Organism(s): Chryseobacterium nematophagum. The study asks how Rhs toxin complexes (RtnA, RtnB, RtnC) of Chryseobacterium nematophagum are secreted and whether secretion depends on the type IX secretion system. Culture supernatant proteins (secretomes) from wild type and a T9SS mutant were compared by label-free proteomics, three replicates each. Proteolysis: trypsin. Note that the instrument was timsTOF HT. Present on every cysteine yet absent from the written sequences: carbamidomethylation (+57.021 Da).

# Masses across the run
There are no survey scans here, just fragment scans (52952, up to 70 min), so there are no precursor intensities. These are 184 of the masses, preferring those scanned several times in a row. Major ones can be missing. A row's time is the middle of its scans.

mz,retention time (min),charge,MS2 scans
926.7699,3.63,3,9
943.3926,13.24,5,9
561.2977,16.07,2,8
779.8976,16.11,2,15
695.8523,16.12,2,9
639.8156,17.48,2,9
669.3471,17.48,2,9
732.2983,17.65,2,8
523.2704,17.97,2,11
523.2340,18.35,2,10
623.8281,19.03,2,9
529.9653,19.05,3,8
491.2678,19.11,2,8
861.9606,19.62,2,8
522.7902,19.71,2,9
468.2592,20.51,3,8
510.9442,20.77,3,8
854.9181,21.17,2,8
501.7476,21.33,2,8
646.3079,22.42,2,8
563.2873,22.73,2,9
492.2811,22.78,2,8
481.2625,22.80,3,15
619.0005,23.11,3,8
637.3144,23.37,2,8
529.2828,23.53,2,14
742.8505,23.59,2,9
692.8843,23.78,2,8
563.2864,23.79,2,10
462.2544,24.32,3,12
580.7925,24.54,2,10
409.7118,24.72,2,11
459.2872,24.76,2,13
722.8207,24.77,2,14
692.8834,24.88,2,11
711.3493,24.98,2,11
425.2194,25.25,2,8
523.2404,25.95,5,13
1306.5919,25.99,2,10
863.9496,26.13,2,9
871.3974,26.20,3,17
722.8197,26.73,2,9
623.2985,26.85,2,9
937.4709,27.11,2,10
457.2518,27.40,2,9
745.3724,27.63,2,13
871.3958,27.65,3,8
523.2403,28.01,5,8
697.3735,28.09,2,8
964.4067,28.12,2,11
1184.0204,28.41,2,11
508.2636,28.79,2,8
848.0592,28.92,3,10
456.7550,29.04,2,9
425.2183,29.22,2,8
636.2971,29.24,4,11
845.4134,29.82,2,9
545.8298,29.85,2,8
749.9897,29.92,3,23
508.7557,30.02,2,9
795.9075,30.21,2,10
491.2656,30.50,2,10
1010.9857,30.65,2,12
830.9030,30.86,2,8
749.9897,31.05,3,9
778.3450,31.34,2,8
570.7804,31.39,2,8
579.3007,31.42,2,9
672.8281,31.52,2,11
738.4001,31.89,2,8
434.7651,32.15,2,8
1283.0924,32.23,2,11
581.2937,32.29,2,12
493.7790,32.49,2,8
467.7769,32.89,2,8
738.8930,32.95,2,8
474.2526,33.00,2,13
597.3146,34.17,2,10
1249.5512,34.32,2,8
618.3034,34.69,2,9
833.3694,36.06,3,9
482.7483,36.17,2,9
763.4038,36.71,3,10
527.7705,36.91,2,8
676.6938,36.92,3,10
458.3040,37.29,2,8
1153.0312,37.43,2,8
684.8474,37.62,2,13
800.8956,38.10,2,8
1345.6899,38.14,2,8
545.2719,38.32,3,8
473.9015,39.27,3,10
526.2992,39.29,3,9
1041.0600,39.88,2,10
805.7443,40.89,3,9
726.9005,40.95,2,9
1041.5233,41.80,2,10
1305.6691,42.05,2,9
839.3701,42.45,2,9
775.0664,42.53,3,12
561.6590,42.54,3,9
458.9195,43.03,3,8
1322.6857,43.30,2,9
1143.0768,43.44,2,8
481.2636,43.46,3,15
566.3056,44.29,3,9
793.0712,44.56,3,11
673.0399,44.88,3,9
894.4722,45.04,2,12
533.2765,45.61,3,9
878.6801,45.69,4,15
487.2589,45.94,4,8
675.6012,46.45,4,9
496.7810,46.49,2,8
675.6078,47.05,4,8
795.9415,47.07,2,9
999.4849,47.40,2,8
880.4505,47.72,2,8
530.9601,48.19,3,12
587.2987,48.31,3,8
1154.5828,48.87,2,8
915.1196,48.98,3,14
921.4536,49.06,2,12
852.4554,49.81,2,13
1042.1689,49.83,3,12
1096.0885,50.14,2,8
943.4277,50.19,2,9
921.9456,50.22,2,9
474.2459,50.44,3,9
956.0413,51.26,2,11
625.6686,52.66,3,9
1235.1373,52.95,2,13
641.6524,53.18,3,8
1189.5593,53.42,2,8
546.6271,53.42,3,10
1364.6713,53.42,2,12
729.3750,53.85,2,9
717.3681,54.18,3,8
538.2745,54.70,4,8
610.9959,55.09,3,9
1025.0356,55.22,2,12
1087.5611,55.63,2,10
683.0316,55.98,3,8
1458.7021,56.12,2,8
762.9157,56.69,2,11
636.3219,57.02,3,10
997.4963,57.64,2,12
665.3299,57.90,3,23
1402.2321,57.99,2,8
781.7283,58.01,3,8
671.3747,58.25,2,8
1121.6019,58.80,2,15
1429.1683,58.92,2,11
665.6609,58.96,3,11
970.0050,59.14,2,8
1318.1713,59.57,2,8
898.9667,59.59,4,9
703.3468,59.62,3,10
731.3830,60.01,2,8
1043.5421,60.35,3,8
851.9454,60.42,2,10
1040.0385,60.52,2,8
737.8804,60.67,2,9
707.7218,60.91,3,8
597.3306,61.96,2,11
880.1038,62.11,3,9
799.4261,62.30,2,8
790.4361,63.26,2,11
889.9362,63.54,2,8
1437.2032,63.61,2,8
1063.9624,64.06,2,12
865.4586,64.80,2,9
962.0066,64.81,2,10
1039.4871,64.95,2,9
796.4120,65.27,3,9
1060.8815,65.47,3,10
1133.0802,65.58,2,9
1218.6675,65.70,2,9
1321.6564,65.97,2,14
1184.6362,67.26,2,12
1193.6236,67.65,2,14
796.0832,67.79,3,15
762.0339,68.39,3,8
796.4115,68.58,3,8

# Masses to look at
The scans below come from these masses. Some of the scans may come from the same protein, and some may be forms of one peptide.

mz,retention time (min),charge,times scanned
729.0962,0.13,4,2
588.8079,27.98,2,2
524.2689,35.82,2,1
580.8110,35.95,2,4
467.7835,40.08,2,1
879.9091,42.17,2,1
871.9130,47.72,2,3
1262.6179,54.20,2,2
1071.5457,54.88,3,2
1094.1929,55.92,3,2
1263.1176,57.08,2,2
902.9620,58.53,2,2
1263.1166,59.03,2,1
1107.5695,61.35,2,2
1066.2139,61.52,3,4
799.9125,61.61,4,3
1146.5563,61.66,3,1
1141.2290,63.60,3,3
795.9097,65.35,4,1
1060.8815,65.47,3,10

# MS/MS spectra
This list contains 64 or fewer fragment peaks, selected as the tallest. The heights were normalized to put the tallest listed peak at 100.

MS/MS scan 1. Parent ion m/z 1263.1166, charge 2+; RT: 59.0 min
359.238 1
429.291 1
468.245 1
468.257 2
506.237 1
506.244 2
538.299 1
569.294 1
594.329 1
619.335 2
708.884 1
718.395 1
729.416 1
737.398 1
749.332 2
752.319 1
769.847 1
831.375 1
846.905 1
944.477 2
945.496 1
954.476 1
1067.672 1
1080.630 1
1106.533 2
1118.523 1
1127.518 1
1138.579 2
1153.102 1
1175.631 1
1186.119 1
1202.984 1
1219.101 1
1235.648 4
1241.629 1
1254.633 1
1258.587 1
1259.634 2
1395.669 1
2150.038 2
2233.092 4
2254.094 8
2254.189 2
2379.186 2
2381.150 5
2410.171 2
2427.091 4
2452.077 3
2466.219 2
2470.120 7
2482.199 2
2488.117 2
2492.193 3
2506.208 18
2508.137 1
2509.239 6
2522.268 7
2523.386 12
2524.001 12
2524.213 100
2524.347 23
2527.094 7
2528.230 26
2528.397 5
Best hit: N(+0.98)GVPVTDFLDAEQQ(+0.98)QYVIEETK
Probability: 45%
Runners-up: N(+0.98)GVPVTDFLDAEQQQ(+0.98)YVIEETK (confidence 35%); N(+0.98)GVPVTDFLDAEQ(+0.98)QQYVIEETK (confidence 5%)
Same sequence; the site is what is uncertain.
Protein: Malate dehydrogenase (D1631_07460, A0A3M7LBH1)
Fragment ions, taking the likeliest candidate: 2254.094 y19; 506.244 y4; 619.335 y5; 2410.171 y21; 944.477 b9; 1138.579 y9; 569.294 b6; 1395.669 y11; 1118.523 y19-H2O 2+; 718.395 y6; 831.375 b8; 468.245 b5

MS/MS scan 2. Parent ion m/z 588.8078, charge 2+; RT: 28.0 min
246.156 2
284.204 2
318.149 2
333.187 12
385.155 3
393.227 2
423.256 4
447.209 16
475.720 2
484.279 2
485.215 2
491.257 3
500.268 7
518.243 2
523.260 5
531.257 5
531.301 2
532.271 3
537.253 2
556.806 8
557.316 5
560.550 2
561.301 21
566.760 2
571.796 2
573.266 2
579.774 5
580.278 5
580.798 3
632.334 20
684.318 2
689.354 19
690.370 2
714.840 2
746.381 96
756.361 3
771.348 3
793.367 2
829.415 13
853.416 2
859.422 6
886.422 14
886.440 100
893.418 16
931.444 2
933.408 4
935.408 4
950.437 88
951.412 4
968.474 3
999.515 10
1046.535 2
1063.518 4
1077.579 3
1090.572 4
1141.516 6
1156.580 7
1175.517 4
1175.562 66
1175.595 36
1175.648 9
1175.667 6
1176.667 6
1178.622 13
Best hit: IIGM(+15.99)GGALDSAR
Probability: 99%
Runners-up: none
Protein: Malate dehydrogenase (D1631_07460, A0A3M7LBH1)
Fragment ions: 886.440 y10-CH4SO; 746.381 y8; 950.437 y10; 561.301 y5; 632.334 y6; 689.354 y7; 893.418 y9; 447.209 y9 2+; 829.415 y9-CH4SO; 333.187 y3; 999.515 y11-CH4SO; 556.806 precursor-CH4SO 2+; 523.260 y11-H2O 2+; 933.408 y10-NH3; 1063.518 y11; 532.271 y11 2+; 246.156 y2; 931.444 b10; 318.149 IGM(+15.99) internal; 475.720 y10 2+

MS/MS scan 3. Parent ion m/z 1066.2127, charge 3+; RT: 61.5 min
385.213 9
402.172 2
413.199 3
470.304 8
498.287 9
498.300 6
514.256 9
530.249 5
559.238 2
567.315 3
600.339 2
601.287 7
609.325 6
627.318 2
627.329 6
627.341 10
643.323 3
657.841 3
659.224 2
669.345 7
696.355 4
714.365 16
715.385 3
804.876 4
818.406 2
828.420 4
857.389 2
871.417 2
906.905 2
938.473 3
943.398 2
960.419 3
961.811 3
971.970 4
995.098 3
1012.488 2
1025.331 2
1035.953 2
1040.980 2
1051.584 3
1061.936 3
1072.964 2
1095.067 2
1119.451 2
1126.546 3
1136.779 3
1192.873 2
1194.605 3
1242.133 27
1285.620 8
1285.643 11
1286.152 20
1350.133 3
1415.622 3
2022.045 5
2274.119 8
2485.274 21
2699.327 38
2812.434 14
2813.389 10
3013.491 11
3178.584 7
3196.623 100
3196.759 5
Best hit: LAEALESPISDVDGMVIAAHSDTGM(+15.99)LPLLSK
Probability: 55%
Runners-up: none
Protein: Malate dehydrogenase (D1631_07460, A0A3M7LBH1), if the peptide is right
Fragment ions: 3196.623 precursor; 2699.327 y26; 1242.133 y24 2+; 1286.152 y25 2+ isotope; 714.365 b7; 2812.434 y27; 1285.643 y25 2+; 627.341 b6; 385.213 b4; 498.287 b5; 609.325 b6-H2O; 696.355 b7-H2O; 1126.546 b11; 657.841 y12 2+

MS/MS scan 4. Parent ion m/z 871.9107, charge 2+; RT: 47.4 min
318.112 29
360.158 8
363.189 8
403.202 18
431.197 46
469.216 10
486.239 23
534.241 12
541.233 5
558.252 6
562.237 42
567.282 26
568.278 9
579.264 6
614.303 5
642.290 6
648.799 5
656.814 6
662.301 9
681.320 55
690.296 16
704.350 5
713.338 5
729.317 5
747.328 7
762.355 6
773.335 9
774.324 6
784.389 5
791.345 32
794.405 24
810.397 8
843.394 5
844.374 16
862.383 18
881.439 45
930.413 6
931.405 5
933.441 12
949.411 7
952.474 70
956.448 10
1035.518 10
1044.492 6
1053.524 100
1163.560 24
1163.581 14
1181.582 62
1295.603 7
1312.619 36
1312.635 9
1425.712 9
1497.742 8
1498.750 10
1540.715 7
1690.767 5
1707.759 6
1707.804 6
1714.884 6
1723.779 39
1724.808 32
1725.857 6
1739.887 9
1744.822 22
Best hit: AMDLMQTASLNGFDTK
Probability: 99%
Runners-up: none
Protein: Malate dehydrogenase (D1631_07460, A0A3M7LBH1)
Fragment ions: 1053.524 y10; 952.474 y9; 1181.582 y11; 681.320 y6; 431.197 b4; 881.439 y8; 562.237 b5; 1312.619 y12; 791.345 b7; 318.112 b3; 567.282 y5; 794.405 y7; 1163.560 y11-H2O; 862.383 b8; 403.202 a4; 690.296 b6; 844.374 b8-H2O; 534.241 a5; 1035.518 y10-H2O; 773.335 b7-H2O; 1425.712 y13; 662.301 a6; 363.189 y3; 360.158 MDL internal; 1295.603 y12-NH3; 949.411 b9; 774.324 b7-NH3; 762.355 y14-NH3 2+; 1044.492 b10-H2O; 656.814 y12 2+; 931.405 b9-H2O; 704.350 y13-H2O 2+

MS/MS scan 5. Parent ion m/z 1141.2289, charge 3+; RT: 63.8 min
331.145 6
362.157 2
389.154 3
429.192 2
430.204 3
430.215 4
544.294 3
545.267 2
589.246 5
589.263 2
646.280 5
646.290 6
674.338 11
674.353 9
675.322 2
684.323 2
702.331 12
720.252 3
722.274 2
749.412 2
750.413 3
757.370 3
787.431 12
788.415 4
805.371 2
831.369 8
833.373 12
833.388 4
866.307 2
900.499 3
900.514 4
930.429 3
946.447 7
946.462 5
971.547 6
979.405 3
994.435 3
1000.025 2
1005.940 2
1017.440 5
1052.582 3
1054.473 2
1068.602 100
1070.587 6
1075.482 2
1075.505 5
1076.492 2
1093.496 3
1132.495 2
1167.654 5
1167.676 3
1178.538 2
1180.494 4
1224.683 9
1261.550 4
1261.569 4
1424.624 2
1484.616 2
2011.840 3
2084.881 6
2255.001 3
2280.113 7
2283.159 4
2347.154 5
Best hit: MIPCSLMLEGEYGQSDICLGVPAIIGANGVEK
Probability: 99%
Runners-up: none
Protein: Malate dehydrogenase (D1631_07460, A0A3M7LBH1)
Fragment ions: 1068.602 y11; 833.373 b7; 787.431 y8; 702.331 b6; 674.338 a6; 674.353 y7; 1224.683 y13; 2084.881 b18; 971.547 y10; 331.145 CLG internal; 589.246 b5; 946.462 b8; 2347.154 y23; 1075.505 b9; 1261.569 b11; 900.514 y9; 430.215 CLGV internal; 2255.001 b20; 1167.676 y12; 684.323 b6-H2O; 1424.624 b12; 749.412 y15 2+

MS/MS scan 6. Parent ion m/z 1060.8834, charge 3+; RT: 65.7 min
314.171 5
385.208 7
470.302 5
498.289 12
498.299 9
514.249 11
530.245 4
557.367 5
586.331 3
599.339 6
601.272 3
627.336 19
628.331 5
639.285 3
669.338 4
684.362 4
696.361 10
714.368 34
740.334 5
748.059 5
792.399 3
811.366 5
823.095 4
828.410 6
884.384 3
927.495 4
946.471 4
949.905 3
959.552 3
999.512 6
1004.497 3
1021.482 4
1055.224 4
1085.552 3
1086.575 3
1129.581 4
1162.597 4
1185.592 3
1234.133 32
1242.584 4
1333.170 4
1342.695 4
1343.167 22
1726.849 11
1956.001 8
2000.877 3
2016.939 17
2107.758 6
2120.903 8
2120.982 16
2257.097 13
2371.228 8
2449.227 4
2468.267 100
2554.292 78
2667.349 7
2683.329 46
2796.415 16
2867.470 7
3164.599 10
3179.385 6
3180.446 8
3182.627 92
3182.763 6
Best hit: LAEALESPISDVDGMVIAAHSDTGMLPLLSK
Probability: 90%
Runners-up: none
Protein: Malate dehydrogenase (D1631_07460, A0A3M7LBH1)
Fragment ions: 2554.292 y25; 2683.329 y26; 714.368 b7; 1234.133 y24 2+; 627.336 b6; 2796.415 y27; 2257.097 y22; 498.289 b5; 696.361 b7-H2O; 1956.001 y19; 385.208 b4; 2867.470 y28; 599.339 a6; 557.367 y5; 314.171 b3; 2449.227 y24-H2O; 1333.170 y26-H2O 2+; 1085.552 y21 2+; 959.552 y9; 1185.592 y23 2+

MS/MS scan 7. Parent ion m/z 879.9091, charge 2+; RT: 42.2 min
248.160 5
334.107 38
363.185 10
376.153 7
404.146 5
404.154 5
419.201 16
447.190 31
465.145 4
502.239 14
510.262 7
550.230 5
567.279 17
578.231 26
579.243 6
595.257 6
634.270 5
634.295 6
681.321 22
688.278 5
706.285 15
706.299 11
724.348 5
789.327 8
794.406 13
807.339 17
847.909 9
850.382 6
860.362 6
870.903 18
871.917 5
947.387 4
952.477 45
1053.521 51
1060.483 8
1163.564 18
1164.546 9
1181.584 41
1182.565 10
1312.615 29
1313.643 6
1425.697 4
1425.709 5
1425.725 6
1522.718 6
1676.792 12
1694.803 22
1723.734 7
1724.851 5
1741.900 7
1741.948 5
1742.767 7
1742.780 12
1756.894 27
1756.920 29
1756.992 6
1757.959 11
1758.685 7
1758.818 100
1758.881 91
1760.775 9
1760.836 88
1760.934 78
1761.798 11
Against scan 4, this peptide measures about 16.00 Da heavier. Recurring here: scan 4's y5, y6, y7, y9, y10, y11, y12 and y13. Moved by the same mass: that scan's b3 to 334.107, b4 to 447.190, b5 to 578.231, b6 to 706.285, b7 to 807.339.
Best hit: AM(+15.99)DLMQTASLNGFDTK
Probability: 99%
Runners-up: none
Protein: Malate dehydrogenase (D1631_07460, A0A3M7LBH1)
Fragment ions: 1053.521 y10; 952.477 y9; 1181.584 y11; 334.107 b3; 447.190 b4; 1312.615 y12; 578.231 b5; 681.321 y6; 870.903 precursor-H2O 2+; 1163.564 y11-H2O; 807.339 b7; 567.279 y5; 706.285 b6; 794.406 y7; 363.185 y3; 847.909 precursor-CH4SO 2+; 1164.546 y11-NH3; 789.327 b7-H2O; 1060.483 b10-H2O; 510.262 y4; 376.153 M(+15.99)DL internal; 1522.718 y14-H2O; 860.362 b8-H2O; 688.278 b6-H2O; 1425.709 y13; 248.160 y2; 947.387 b9-H2O

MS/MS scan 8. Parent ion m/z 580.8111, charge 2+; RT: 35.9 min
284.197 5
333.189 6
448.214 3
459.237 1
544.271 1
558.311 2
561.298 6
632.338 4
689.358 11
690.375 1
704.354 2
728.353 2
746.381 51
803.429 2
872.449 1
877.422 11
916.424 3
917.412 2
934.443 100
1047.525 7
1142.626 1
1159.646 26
Relative to scan 2, this peptide measures about 15.99 Da lighter. The peaks in common include that scan's y3, y5, y6, y7 and y8. Moved by the same mass: that scan's y9 to 877.422, y10 to 934.443, y11 to 1047.525.
Best hit: IIGMGGALDSAR
Probability: 99%
Runners-up: none
Protein: Malate dehydrogenase (D1631_07460, A0A3M7LBH1)
Fragment ions: 934.443 y10; 746.381 y8; 877.422 y9; 689.358 y7; 1047.525 y11; 333.189 y3; 561.298 y5; 284.197 b3; 632.338 y6; 448.214 y4; 916.424 y10-H2O; 917.412 y10-NH3; 544.271 y5-NH3

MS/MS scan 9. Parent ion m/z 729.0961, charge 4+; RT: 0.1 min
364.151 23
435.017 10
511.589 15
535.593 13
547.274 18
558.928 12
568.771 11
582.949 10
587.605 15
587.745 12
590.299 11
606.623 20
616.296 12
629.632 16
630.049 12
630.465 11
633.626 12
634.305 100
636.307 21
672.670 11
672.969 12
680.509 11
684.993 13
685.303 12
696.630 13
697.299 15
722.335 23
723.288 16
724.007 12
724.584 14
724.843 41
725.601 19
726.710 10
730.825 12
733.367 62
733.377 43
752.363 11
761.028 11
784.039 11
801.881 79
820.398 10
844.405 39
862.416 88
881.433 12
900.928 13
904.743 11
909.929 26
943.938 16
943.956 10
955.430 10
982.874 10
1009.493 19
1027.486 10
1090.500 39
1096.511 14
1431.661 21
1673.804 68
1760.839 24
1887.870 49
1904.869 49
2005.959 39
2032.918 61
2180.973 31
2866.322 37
Best hit: GAHSHKECHQFLVAASGSFEVSLDDGK
Probability: 90%
Runners-up: none
Protein: WxcM-like domain-containing protein (D1631_01845, A0A3M7TBE8)
Fragment ions: 634.305 y6; 862.416 y8; 801.881 b14 2+; 1673.804 b15; 1887.870 b18-NH3; 1904.869 b18; 733.377 y7; 724.843 precursor-NH3 4+; 844.405 y8-H2O; 2180.973 b20; 1760.839 b16; 364.151 SFE internal; 606.623 b17 3+; 1009.493 y9; 547.274 y5; 943.938 b18-H2O 2+; 587.605 b16 3+; 724.584 precursor-H2O 4+; 1096.511 y10; 900.928 b17-NH3 2+; 616.296 y6-H2O

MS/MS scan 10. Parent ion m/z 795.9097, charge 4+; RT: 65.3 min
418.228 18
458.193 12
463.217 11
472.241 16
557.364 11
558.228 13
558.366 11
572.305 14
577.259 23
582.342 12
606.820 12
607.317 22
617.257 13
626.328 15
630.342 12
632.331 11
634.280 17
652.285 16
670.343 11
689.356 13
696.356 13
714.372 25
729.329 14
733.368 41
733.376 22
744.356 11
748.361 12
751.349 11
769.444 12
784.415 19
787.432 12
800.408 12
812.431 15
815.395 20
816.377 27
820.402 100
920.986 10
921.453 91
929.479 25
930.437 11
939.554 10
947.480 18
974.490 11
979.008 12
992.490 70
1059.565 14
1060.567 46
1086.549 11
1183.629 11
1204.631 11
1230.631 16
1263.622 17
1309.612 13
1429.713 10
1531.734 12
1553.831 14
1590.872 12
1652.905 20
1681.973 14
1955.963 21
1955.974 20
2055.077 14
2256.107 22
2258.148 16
Same neutral mass as scan 6, at another charge and at about the same time. Recurring here: scan 6's b7, y5 and y19.
Best hit: LAEALESPISDVDGMVIAAHSDTGMLPLLSK
Probability: 60%
Runners-up: none
Protein: Malate dehydrogenase (D1631_07460, A0A3M7LBH1), if the peptide is right
Fragment ions: 714.372 b7; 1652.905 y16; 1955.974 y19; 1553.831 y15; 2055.077 y20; 572.305 y11-H2O 2+; 696.356 b7-H2O; 557.364 y5; 920.986 y18 2+
Probable co-eluting peptide: IYDANGLSLLTSFATSTDVAEAK/3 at m/z 796.41, with 418.228 y4; 463.217 b4; 577.259 b5; 634.280 b6; 733.376 y7; 820.402 y8; 921.453 y9; 947.480 b9; 992.490 y10; 1060.567 b10

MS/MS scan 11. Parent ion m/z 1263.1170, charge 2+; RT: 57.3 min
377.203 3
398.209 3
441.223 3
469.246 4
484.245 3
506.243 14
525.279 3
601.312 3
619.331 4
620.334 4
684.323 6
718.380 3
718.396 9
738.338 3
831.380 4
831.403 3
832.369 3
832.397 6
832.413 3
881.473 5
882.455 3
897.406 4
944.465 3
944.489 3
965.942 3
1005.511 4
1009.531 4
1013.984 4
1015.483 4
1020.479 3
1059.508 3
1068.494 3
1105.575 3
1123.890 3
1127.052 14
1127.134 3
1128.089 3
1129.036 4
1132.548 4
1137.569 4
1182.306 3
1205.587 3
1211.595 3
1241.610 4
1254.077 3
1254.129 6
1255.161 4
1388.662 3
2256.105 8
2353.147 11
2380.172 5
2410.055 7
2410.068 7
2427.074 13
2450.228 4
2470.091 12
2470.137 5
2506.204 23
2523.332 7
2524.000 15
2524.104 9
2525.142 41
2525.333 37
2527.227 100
Best hit: N(+0.98)GVPVTDFLDAEQQQYVIEETK at M+1
Probability: 90%
Runners-up: none
Protein: Malate dehydrogenase (D1631_07460, A0A3M7LBH1)
Fragment ions: 506.243 y4; 1127.052 y19 2+; 718.396 y6; 684.323 b7; 881.473 y7; 1009.531 y8; 620.334 y5 isotope; 831.380 b8; 1137.569 y9; 619.331 y5; 1254.077 precursor-NH3 2+; 377.203 y3; 1020.479 y17-NH3 2+; 944.465 b9; 601.312 y5-H2O; 1059.508 b10

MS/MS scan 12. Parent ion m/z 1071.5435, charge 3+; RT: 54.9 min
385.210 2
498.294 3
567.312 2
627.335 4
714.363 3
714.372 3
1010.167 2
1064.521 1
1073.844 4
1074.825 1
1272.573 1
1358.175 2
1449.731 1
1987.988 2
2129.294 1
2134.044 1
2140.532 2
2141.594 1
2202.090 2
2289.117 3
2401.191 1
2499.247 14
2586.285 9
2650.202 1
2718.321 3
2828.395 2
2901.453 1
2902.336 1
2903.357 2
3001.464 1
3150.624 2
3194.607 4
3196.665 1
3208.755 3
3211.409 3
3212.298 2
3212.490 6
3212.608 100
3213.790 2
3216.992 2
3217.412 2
Compared with scan 6, the neutral mass is about 31.98 Da heavier. Shared peaks include that scan's b4, b5, b6 and b7. Shifted by that mass: that scan's y19 to 1987.988, y22 to 2289.117, y25 to 2586.285, y27 to 2828.395.
Best hit: LAEALESPISDVDGM(+15.99)VIAAHSDTGM(+15.99)LPLLSK
Probability: 60%
Runners-up: none
Protein: Malate dehydrogenase (D1631_07460, A0A3M7LBH1), if the peptide is right
Fragment ions: 3212.608 precursor; 2499.247 y24; 2586.285 y25; 627.335 b6; 714.363 b7; 2289.117 y22; 498.294 b5; 1358.175 y26 2+; 385.210 b4; 2202.090 y21; 1010.167 y29 3+; 2828.395 y27; 1987.988 y19

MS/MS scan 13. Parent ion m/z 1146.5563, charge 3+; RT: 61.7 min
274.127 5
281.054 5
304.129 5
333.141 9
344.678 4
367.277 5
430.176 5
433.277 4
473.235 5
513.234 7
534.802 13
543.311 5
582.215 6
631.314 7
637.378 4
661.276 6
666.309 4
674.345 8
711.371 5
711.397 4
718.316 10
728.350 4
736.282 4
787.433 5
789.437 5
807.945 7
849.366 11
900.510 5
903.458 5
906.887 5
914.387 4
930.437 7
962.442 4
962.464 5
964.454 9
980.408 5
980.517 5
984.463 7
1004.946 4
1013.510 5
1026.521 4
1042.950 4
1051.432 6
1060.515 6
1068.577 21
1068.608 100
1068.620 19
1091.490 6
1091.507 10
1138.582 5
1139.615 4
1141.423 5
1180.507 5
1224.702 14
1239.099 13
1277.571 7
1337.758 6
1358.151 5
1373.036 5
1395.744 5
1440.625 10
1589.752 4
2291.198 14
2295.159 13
Relative to scan 5, this peptide measures about 15.98 Da heavier. The peaks in common include that scan's y7, y8, y9, y11 and y13. Shifted by that mass: scan 5's b6 to 718.316, b7 to 849.366, b8 to 962.442, b9 to 1091.490, b11 to 1277.571.
Best hit: M(+15.99)IPCSLMLEGEYGQSDICLGVPAIIGANGVEK
Probability: 55%
Runners-up: MIPCSLM(+15.99)LEGEYGQSDICLGVPAIIGANGVEK (confidence 35%)
Same sequence; the site is what is uncertain.
Protein: Malate dehydrogenase (D1631_07460, A0A3M7LBH1)
Fragment ions, taking the likeliest candidate: 1068.608 y11; 1224.702 y13; 534.802 y11 2+; 849.366 b7; 718.316 b6; 1440.625 b12; 674.345 y7; 1277.571 b11; 1091.490 b9; 1337.758 y14; 900.510 y9; 787.433 y8; 962.442 b8

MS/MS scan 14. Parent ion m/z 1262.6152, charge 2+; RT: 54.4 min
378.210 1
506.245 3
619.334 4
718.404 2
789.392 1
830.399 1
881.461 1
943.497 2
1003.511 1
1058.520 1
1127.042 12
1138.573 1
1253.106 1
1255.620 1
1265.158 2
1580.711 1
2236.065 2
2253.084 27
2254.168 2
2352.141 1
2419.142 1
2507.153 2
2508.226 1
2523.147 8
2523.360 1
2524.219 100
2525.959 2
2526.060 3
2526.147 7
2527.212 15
Best hit: NGVPVTDFLDAEQQQYVIEETK at M+1
Probability: 85%
Runners-up: none
Protein: Malate dehydrogenase (D1631_07460, A0A3M7LBH1)
Fragment ions: 2253.084 y19; 1127.042 y19 2+; 619.334 y5; 506.245 y4; 943.497 b9; 718.404 y6; 2236.065 y19-NH3; 830.399 b8; 881.461 y7; 2352.141 y20; 1253.106 precursor-H2O 2+; 1058.520 b10

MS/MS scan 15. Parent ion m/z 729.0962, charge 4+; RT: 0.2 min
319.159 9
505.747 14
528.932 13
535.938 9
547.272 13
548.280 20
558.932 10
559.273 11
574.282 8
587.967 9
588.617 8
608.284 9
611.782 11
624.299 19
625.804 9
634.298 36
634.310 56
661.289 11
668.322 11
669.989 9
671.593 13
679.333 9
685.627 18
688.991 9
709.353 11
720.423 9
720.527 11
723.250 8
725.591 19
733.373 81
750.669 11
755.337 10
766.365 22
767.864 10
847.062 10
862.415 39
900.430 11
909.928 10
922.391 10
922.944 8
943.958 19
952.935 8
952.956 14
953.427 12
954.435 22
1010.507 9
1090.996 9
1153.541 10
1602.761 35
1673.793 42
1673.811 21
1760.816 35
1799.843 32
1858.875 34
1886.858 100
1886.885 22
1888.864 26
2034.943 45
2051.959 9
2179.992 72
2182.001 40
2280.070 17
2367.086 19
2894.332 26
The same precursor as scan 9 and at about the same time. Shared peaks include that scan's b15, b16, y5, y6, y7 and y8.
Best hit: GAHSHKECHQFLVAASGSFEVSLDDGK
Probability: 90%
Runners-up: none
Protein: WxcM-like domain-containing protein (D1631_01845, A0A3M7TBE8)
Fragment ions: 1886.858 b18-H2O; 733.373 y7; 634.310 y6; 2034.943 b19-NH3; 1673.793 b15; 862.415 y8; 1760.816 b16; 1602.761 b14; 1799.843 b17-H2O; 766.365 b13 2+; 2367.086 b22; 943.958 b18-H2O 2+; 2280.070 b21; 547.272 y5; 900.430 b17-H2O 2+; 611.782 y12-H2O 2+; 1153.541 y11; 2051.959 b19; 1090.996 b20 2+; 319.159 y3; 952.935 b18 2+

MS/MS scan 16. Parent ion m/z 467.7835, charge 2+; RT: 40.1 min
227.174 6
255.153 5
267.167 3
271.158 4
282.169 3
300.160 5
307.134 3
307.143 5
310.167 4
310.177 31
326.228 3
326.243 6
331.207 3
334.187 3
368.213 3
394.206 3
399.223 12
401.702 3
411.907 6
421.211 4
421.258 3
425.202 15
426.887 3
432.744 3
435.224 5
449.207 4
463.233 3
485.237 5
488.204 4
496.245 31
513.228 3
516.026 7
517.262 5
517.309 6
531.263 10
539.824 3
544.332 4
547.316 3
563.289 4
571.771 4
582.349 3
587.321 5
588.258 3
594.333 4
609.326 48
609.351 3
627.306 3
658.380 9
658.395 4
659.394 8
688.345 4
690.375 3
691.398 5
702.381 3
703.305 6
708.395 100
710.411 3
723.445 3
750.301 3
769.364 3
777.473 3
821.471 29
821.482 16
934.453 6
Best hit: LLVLADYK
Probability: 99%
Runners-up: none
Protein: Sugar epimerase (D1632_06610, A0A3M7LBE6)
Fragment ions: 708.395 y6; 609.326 y5; 496.245 y4; 310.177 y2; 821.482 y7; 425.202 y3; 399.223 VLAD internal; 227.174 b2; 326.243 b3; 690.375 y6-H2O

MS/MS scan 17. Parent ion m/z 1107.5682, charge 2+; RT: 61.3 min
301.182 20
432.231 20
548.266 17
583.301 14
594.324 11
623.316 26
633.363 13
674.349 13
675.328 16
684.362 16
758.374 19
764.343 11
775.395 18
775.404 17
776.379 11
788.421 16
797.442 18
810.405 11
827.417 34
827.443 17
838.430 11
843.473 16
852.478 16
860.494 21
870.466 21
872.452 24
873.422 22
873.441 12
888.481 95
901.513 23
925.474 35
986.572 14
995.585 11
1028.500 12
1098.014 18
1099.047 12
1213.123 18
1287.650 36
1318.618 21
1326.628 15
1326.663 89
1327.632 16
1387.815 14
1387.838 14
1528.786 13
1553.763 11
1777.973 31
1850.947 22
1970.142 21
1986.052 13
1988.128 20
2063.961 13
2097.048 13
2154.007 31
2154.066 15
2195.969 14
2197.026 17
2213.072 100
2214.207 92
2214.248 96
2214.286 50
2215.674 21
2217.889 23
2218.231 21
Best hit: TGLFEINLPPMQPGSSIMPGK
Probability: 90%
Runners-up: none
Protein: Aspartate ammonia-lyase (aspA, A0A3M7L7V0)
Fragment ions: 888.481 b8; 1326.663 y13; 870.466 b8-H2O; 301.182 y3; 432.231 y4; 758.374 b7-NH3; 775.395 b7; 548.266 b5; 1099.047 precursor-NH3 2+; 873.441 y9; 776.379 y8; 1553.763 y15

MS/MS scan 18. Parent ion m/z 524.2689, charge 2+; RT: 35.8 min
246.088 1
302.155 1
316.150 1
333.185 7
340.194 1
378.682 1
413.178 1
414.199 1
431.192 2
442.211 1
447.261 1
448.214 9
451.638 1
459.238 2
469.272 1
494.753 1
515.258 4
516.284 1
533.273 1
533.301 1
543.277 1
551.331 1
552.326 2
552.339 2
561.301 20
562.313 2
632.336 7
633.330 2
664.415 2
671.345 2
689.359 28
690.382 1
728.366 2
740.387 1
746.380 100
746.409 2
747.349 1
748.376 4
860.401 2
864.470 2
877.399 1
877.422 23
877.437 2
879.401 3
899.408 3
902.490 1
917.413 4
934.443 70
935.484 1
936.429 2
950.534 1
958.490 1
Compared with scan 8, the neutral mass is about 113.08 Da lighter. Recurring here: that scan's y3, y4, y5, y6, y7, y8, y9 and y10.
Best hit: IGMGGALDSAR
Probability: 99%
Runners-up: none
Protein: Malate dehydrogenase (D1631_07460, A0A3M7LBH1)
Fragment ions: 746.380 y8; 934.443 y10; 689.359 y7; 877.422 y9; 561.301 y5; 448.214 y4; 632.336 y6; 333.185 y3; 515.258 precursor-H2O 2+; 917.413 y10-NH3; 431.192 y4-NH3; 671.345 y7-H2O; 728.366 y8-H2O; 860.401 y9-NH3; 316.150 LDS internal; 302.155 b3

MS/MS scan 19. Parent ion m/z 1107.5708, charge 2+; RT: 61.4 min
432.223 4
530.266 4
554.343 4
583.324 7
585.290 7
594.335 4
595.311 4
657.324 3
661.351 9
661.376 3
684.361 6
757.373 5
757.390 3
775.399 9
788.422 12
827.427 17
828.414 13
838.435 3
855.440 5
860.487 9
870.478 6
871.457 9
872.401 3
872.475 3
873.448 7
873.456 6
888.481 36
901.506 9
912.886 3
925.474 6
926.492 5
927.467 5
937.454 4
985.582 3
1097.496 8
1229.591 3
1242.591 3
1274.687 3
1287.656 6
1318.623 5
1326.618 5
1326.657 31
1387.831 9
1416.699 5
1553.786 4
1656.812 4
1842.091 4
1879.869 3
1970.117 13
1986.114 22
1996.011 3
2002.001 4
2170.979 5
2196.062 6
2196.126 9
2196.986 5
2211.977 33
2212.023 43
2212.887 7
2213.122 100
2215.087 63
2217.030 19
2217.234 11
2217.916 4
The same precursor as scan 17 and at about the same time. The peaks in common include scan 17's b7, b8, y4, y9, y13 and y15.
Best hit: TGLFEINLPPMQPGSSIMPGK
Probability: 90%
Runners-up: none
Protein: Aspartate ammonia-lyase (aspA, A0A3M7L7V0)
Fragment ions: 888.481 b8; 1326.657 y13; 775.399 b7; 661.351 b6; 860.487 a8; 871.457 b8-NH3; 873.448 y9; 870.478 b8-H2O; 855.440 y9-H2O; 1553.786 y15; 432.223 y4; 530.266 b5-H2O; 757.390 b7-H2O; 1229.591 y12

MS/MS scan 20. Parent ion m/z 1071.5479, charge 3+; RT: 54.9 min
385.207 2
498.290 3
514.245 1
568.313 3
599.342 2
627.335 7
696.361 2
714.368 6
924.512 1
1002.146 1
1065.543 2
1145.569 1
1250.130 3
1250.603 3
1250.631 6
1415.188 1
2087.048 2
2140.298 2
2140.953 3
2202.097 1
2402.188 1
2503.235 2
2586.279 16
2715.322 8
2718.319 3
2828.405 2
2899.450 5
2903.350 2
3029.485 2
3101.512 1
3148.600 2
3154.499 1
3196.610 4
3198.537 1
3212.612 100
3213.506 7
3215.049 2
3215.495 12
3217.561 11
Against scan 6, the neutral mass is about 31.99 Da heavier. Recurring here: that scan's b4, b5, b6 and b7. Moved by the same mass, divided by the ion's charge: that scan's y24 2+ to 1250.130, y25 to 2586.279, y26 to 2715.322, y27 to 2828.405, y28 to 2899.450.
Best hit: LAEALESPISDVDGM(+15.99)VIAAHSDTGM(+15.99)LPLLSK
Probability: 90%
Runners-up: none
Protein: Malate dehydrogenase (D1631_07460, A0A3M7LBH1)
Fragment ions: 3212.612 precursor; 2586.279 y25; 2715.322 y26; 627.335 b6; 714.368 b7; 1250.631 y24 2+ isotope; 2899.450 y28; 1250.130 y24 2+; 498.290 b5; 696.361 b7-H2O; 1065.543 precursor-H2O 3+; 2828.405 y27; 599.342 a6; 2087.048 y20; 385.207 b4; 2402.188 y23; 2202.097 y21; 924.512 b9

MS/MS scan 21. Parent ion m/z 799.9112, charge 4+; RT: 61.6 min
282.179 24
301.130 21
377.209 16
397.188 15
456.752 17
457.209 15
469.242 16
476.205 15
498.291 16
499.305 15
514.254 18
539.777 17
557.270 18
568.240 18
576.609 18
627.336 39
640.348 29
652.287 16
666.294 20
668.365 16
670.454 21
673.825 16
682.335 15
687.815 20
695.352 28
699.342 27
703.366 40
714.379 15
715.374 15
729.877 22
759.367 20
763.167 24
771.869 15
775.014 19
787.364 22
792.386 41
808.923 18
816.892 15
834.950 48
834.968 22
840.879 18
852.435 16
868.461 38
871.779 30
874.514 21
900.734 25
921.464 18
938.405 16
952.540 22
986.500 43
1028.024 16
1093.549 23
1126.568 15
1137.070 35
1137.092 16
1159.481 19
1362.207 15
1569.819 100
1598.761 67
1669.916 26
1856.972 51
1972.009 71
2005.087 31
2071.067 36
Relative to scan 20, the neutral mass is about 16.01 Da lighter. Recurring here: scan 20's b5, b6 and b7. Shifted by that mass: scan 20's y20 to 2071.067.
Best hit: LAEALESPISDVDGMVIAAHSDTGM(+15.99)LPLLSK
Probability: 90%
Runners-up: none
Protein: Malate dehydrogenase (D1631_07460, A0A3M7LBH1)
Fragment ions: 1569.819 y15; 1972.009 y19; 1856.972 y18; 834.950 y16 2+; 986.500 y19 2+; 627.336 b6; 2071.067 y20; 1137.070 y22 2+; 1093.549 y21 2+; 874.514 y8; 670.454 y6; 498.291 b5; 714.379 b7; 1126.568 b11

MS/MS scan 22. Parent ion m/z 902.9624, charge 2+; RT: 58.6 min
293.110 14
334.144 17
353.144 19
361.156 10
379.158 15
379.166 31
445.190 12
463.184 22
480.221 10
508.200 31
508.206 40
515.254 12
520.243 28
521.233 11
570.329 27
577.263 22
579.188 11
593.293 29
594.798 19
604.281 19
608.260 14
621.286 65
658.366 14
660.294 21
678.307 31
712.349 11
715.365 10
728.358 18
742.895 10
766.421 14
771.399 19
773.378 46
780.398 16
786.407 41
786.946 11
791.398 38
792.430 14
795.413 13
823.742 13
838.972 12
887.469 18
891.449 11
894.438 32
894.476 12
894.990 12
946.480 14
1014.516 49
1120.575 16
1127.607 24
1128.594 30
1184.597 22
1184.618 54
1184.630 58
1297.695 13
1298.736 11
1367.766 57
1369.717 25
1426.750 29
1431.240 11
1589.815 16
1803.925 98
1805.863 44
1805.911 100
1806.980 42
Best hit: TNYELGLLDESLYFK
Probability: 99%
Runners-up: none
Protein: Aspartate ammonia-lyase (aspA, A0A3M7L7V0)
Fragment ions: 621.286 b5; 1184.618 y10; 1014.516 y8; 773.378 b7-H2O; 786.407 y6; 508.206 b4; 791.398 b7; 894.438 precursor-NH3 2+; 678.307 b6; 593.293 a5; 1426.750 y12; 520.243 NYEL internal; 570.329 y4; 1127.607 y9; 660.294 b6-H2O; 1589.815 y13; 379.158 b3; 795.413 y13 2+; 1297.695 y11; 445.190 LDES internal; 361.156 b3-H2O

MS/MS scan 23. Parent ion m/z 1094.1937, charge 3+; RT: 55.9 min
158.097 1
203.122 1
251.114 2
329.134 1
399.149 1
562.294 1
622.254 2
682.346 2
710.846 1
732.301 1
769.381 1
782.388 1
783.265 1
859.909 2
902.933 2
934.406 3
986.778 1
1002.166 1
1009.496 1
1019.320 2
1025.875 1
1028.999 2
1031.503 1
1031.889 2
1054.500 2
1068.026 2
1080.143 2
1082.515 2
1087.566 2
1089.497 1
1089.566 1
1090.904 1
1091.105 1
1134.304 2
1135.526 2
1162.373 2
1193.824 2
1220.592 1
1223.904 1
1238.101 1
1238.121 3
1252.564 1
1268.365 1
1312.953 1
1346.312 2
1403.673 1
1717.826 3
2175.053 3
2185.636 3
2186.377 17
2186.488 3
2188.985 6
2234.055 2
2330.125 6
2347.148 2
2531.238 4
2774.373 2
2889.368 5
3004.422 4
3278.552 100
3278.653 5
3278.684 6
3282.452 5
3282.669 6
Best hit: FMLDDQSLTYLHVPAGCITAIQAEEENSK
Probability: 90%
Runners-up: none
Protein: Sugar epimerase (D1632_06610, A0A3M7LBE6)
Fragment ions: 2330.125 b21-NH3; 2889.368 y26; 2531.238 y23; 934.406 y8; 1717.826 y16; 2347.148 b21; 2774.373 y25; 622.254 b5; 2234.055 b20; 1031.503 b18 2+; 782.388 b13 2+; 1238.101 b22 2+; 732.301 b6-H2O

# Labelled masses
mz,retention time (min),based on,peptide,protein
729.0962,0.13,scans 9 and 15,GAHSHKECHQFLVAASGSFEVSLDDGK,WxcM-like domain-containing protein (A0A3M7TBE8)
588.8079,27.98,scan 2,IIGM(+15.99)GGALDSAR,Malate dehydrogenase (A0A3M7LBH1)
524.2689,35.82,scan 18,IGMGGALDSAR,Malate dehydrogenase (A0A3M7LBH1)
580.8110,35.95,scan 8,IIGMGGALDSAR,Malate dehydrogenase (A0A3M7LBH1)
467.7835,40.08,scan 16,LLVLADYK,Sugar epimerase (A0A3M7LBE6)
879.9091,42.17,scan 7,AM(+15.99)DLMQTASLNGFDTK,Malate dehydrogenase (A0A3M7LBH1)
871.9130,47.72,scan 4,AMDLMQTASLNGFDTK,Malate dehydrogenase (A0A3M7LBH1)
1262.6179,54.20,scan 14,NGVPVTDFLDAEQQQYVIEETK at M+1,Malate dehydrogenase (A0A3M7LBH1)
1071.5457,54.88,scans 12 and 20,LAEALESPISDVDGM(+15.99)VIAAHSDTGM(+15.99)LPLLSK,Malate dehydrogenase (A0A3M7LBH1)
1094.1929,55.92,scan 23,FMLDDQSLTYLHVPAGCITAIQAEEENSK,Sugar epimerase (A0A3M7LBE6)
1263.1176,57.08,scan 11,N(+0.98)GVPVTDFLDAEQQQYVIEETK at M+1,Malate dehydrogenase (A0A3M7LBH1)
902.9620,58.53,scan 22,TNYELGLLDESLYFK,aspA
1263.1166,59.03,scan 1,N(+0.98)GVPVTDFLDAEQQ(+0.98)QYVIEETK (site uncertain),Malate dehydrogenase (A0A3M7LBH1)
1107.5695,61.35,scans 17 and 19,TGLFEINLPPMQPGSSIMPGK,aspA
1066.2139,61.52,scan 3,LAEALESPISDVDGMVIAAHSDTGM(+15.99)LPLLSK (uncertain),"Malate dehydrogenase (A0A3M7LBH1), if the peptide is right"
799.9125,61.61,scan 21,LAEALESPISDVDGMVIAAHSDTGM(+15.99)LPLLSK,Malate dehydrogenase (A0A3M7LBH1)
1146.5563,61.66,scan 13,M(+15.99)IPCSLMLEGEYGQSDICLGVPAIIGANGVEK (site uncertain),Malate dehydrogenase (A0A3M7LBH1)
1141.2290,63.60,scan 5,MIPCSLMLEGEYGQSDICLGVPAIIGANGVEK,Malate dehydrogenase (A0A3M7LBH1)
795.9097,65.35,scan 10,LAEALESPISDVDGMVIAAHSDTGMLPLLSK (uncertain),"Malate dehydrogenase (A0A3M7LBH1), if the peptide is right"
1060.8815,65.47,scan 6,LAEALESPISDVDGMVIAAHSDTGMLPLLSK,Malate dehydrogenase (A0A3M7LBH1)

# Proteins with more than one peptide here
- Scans 1, 2, 4, 5, 6, 7, 8, 11, 13, 14, 18, 20 and 21: 6 peptides of Malate dehydrogenase (D1631_07460, A0A3M7LBH1). These scans cover residues 42-57, 140-151, 156-186, 190-211 and 247-278 of its 308 residues. Scans 3, 10 and 12 may belong here too.
- Scans 16 and 23: 2 peptides of Sugar epimerase (D1632_06610, A0A3M7LBE6). These scans cover residues 86-122 of its 139 residues.
- Scans 17, 19 and 22: 2 peptides of Aspartate ammonia-lyase (aspA, A0A3M7L7V0). These scans cover residues 60-74 and 305-325 of its 466 residues.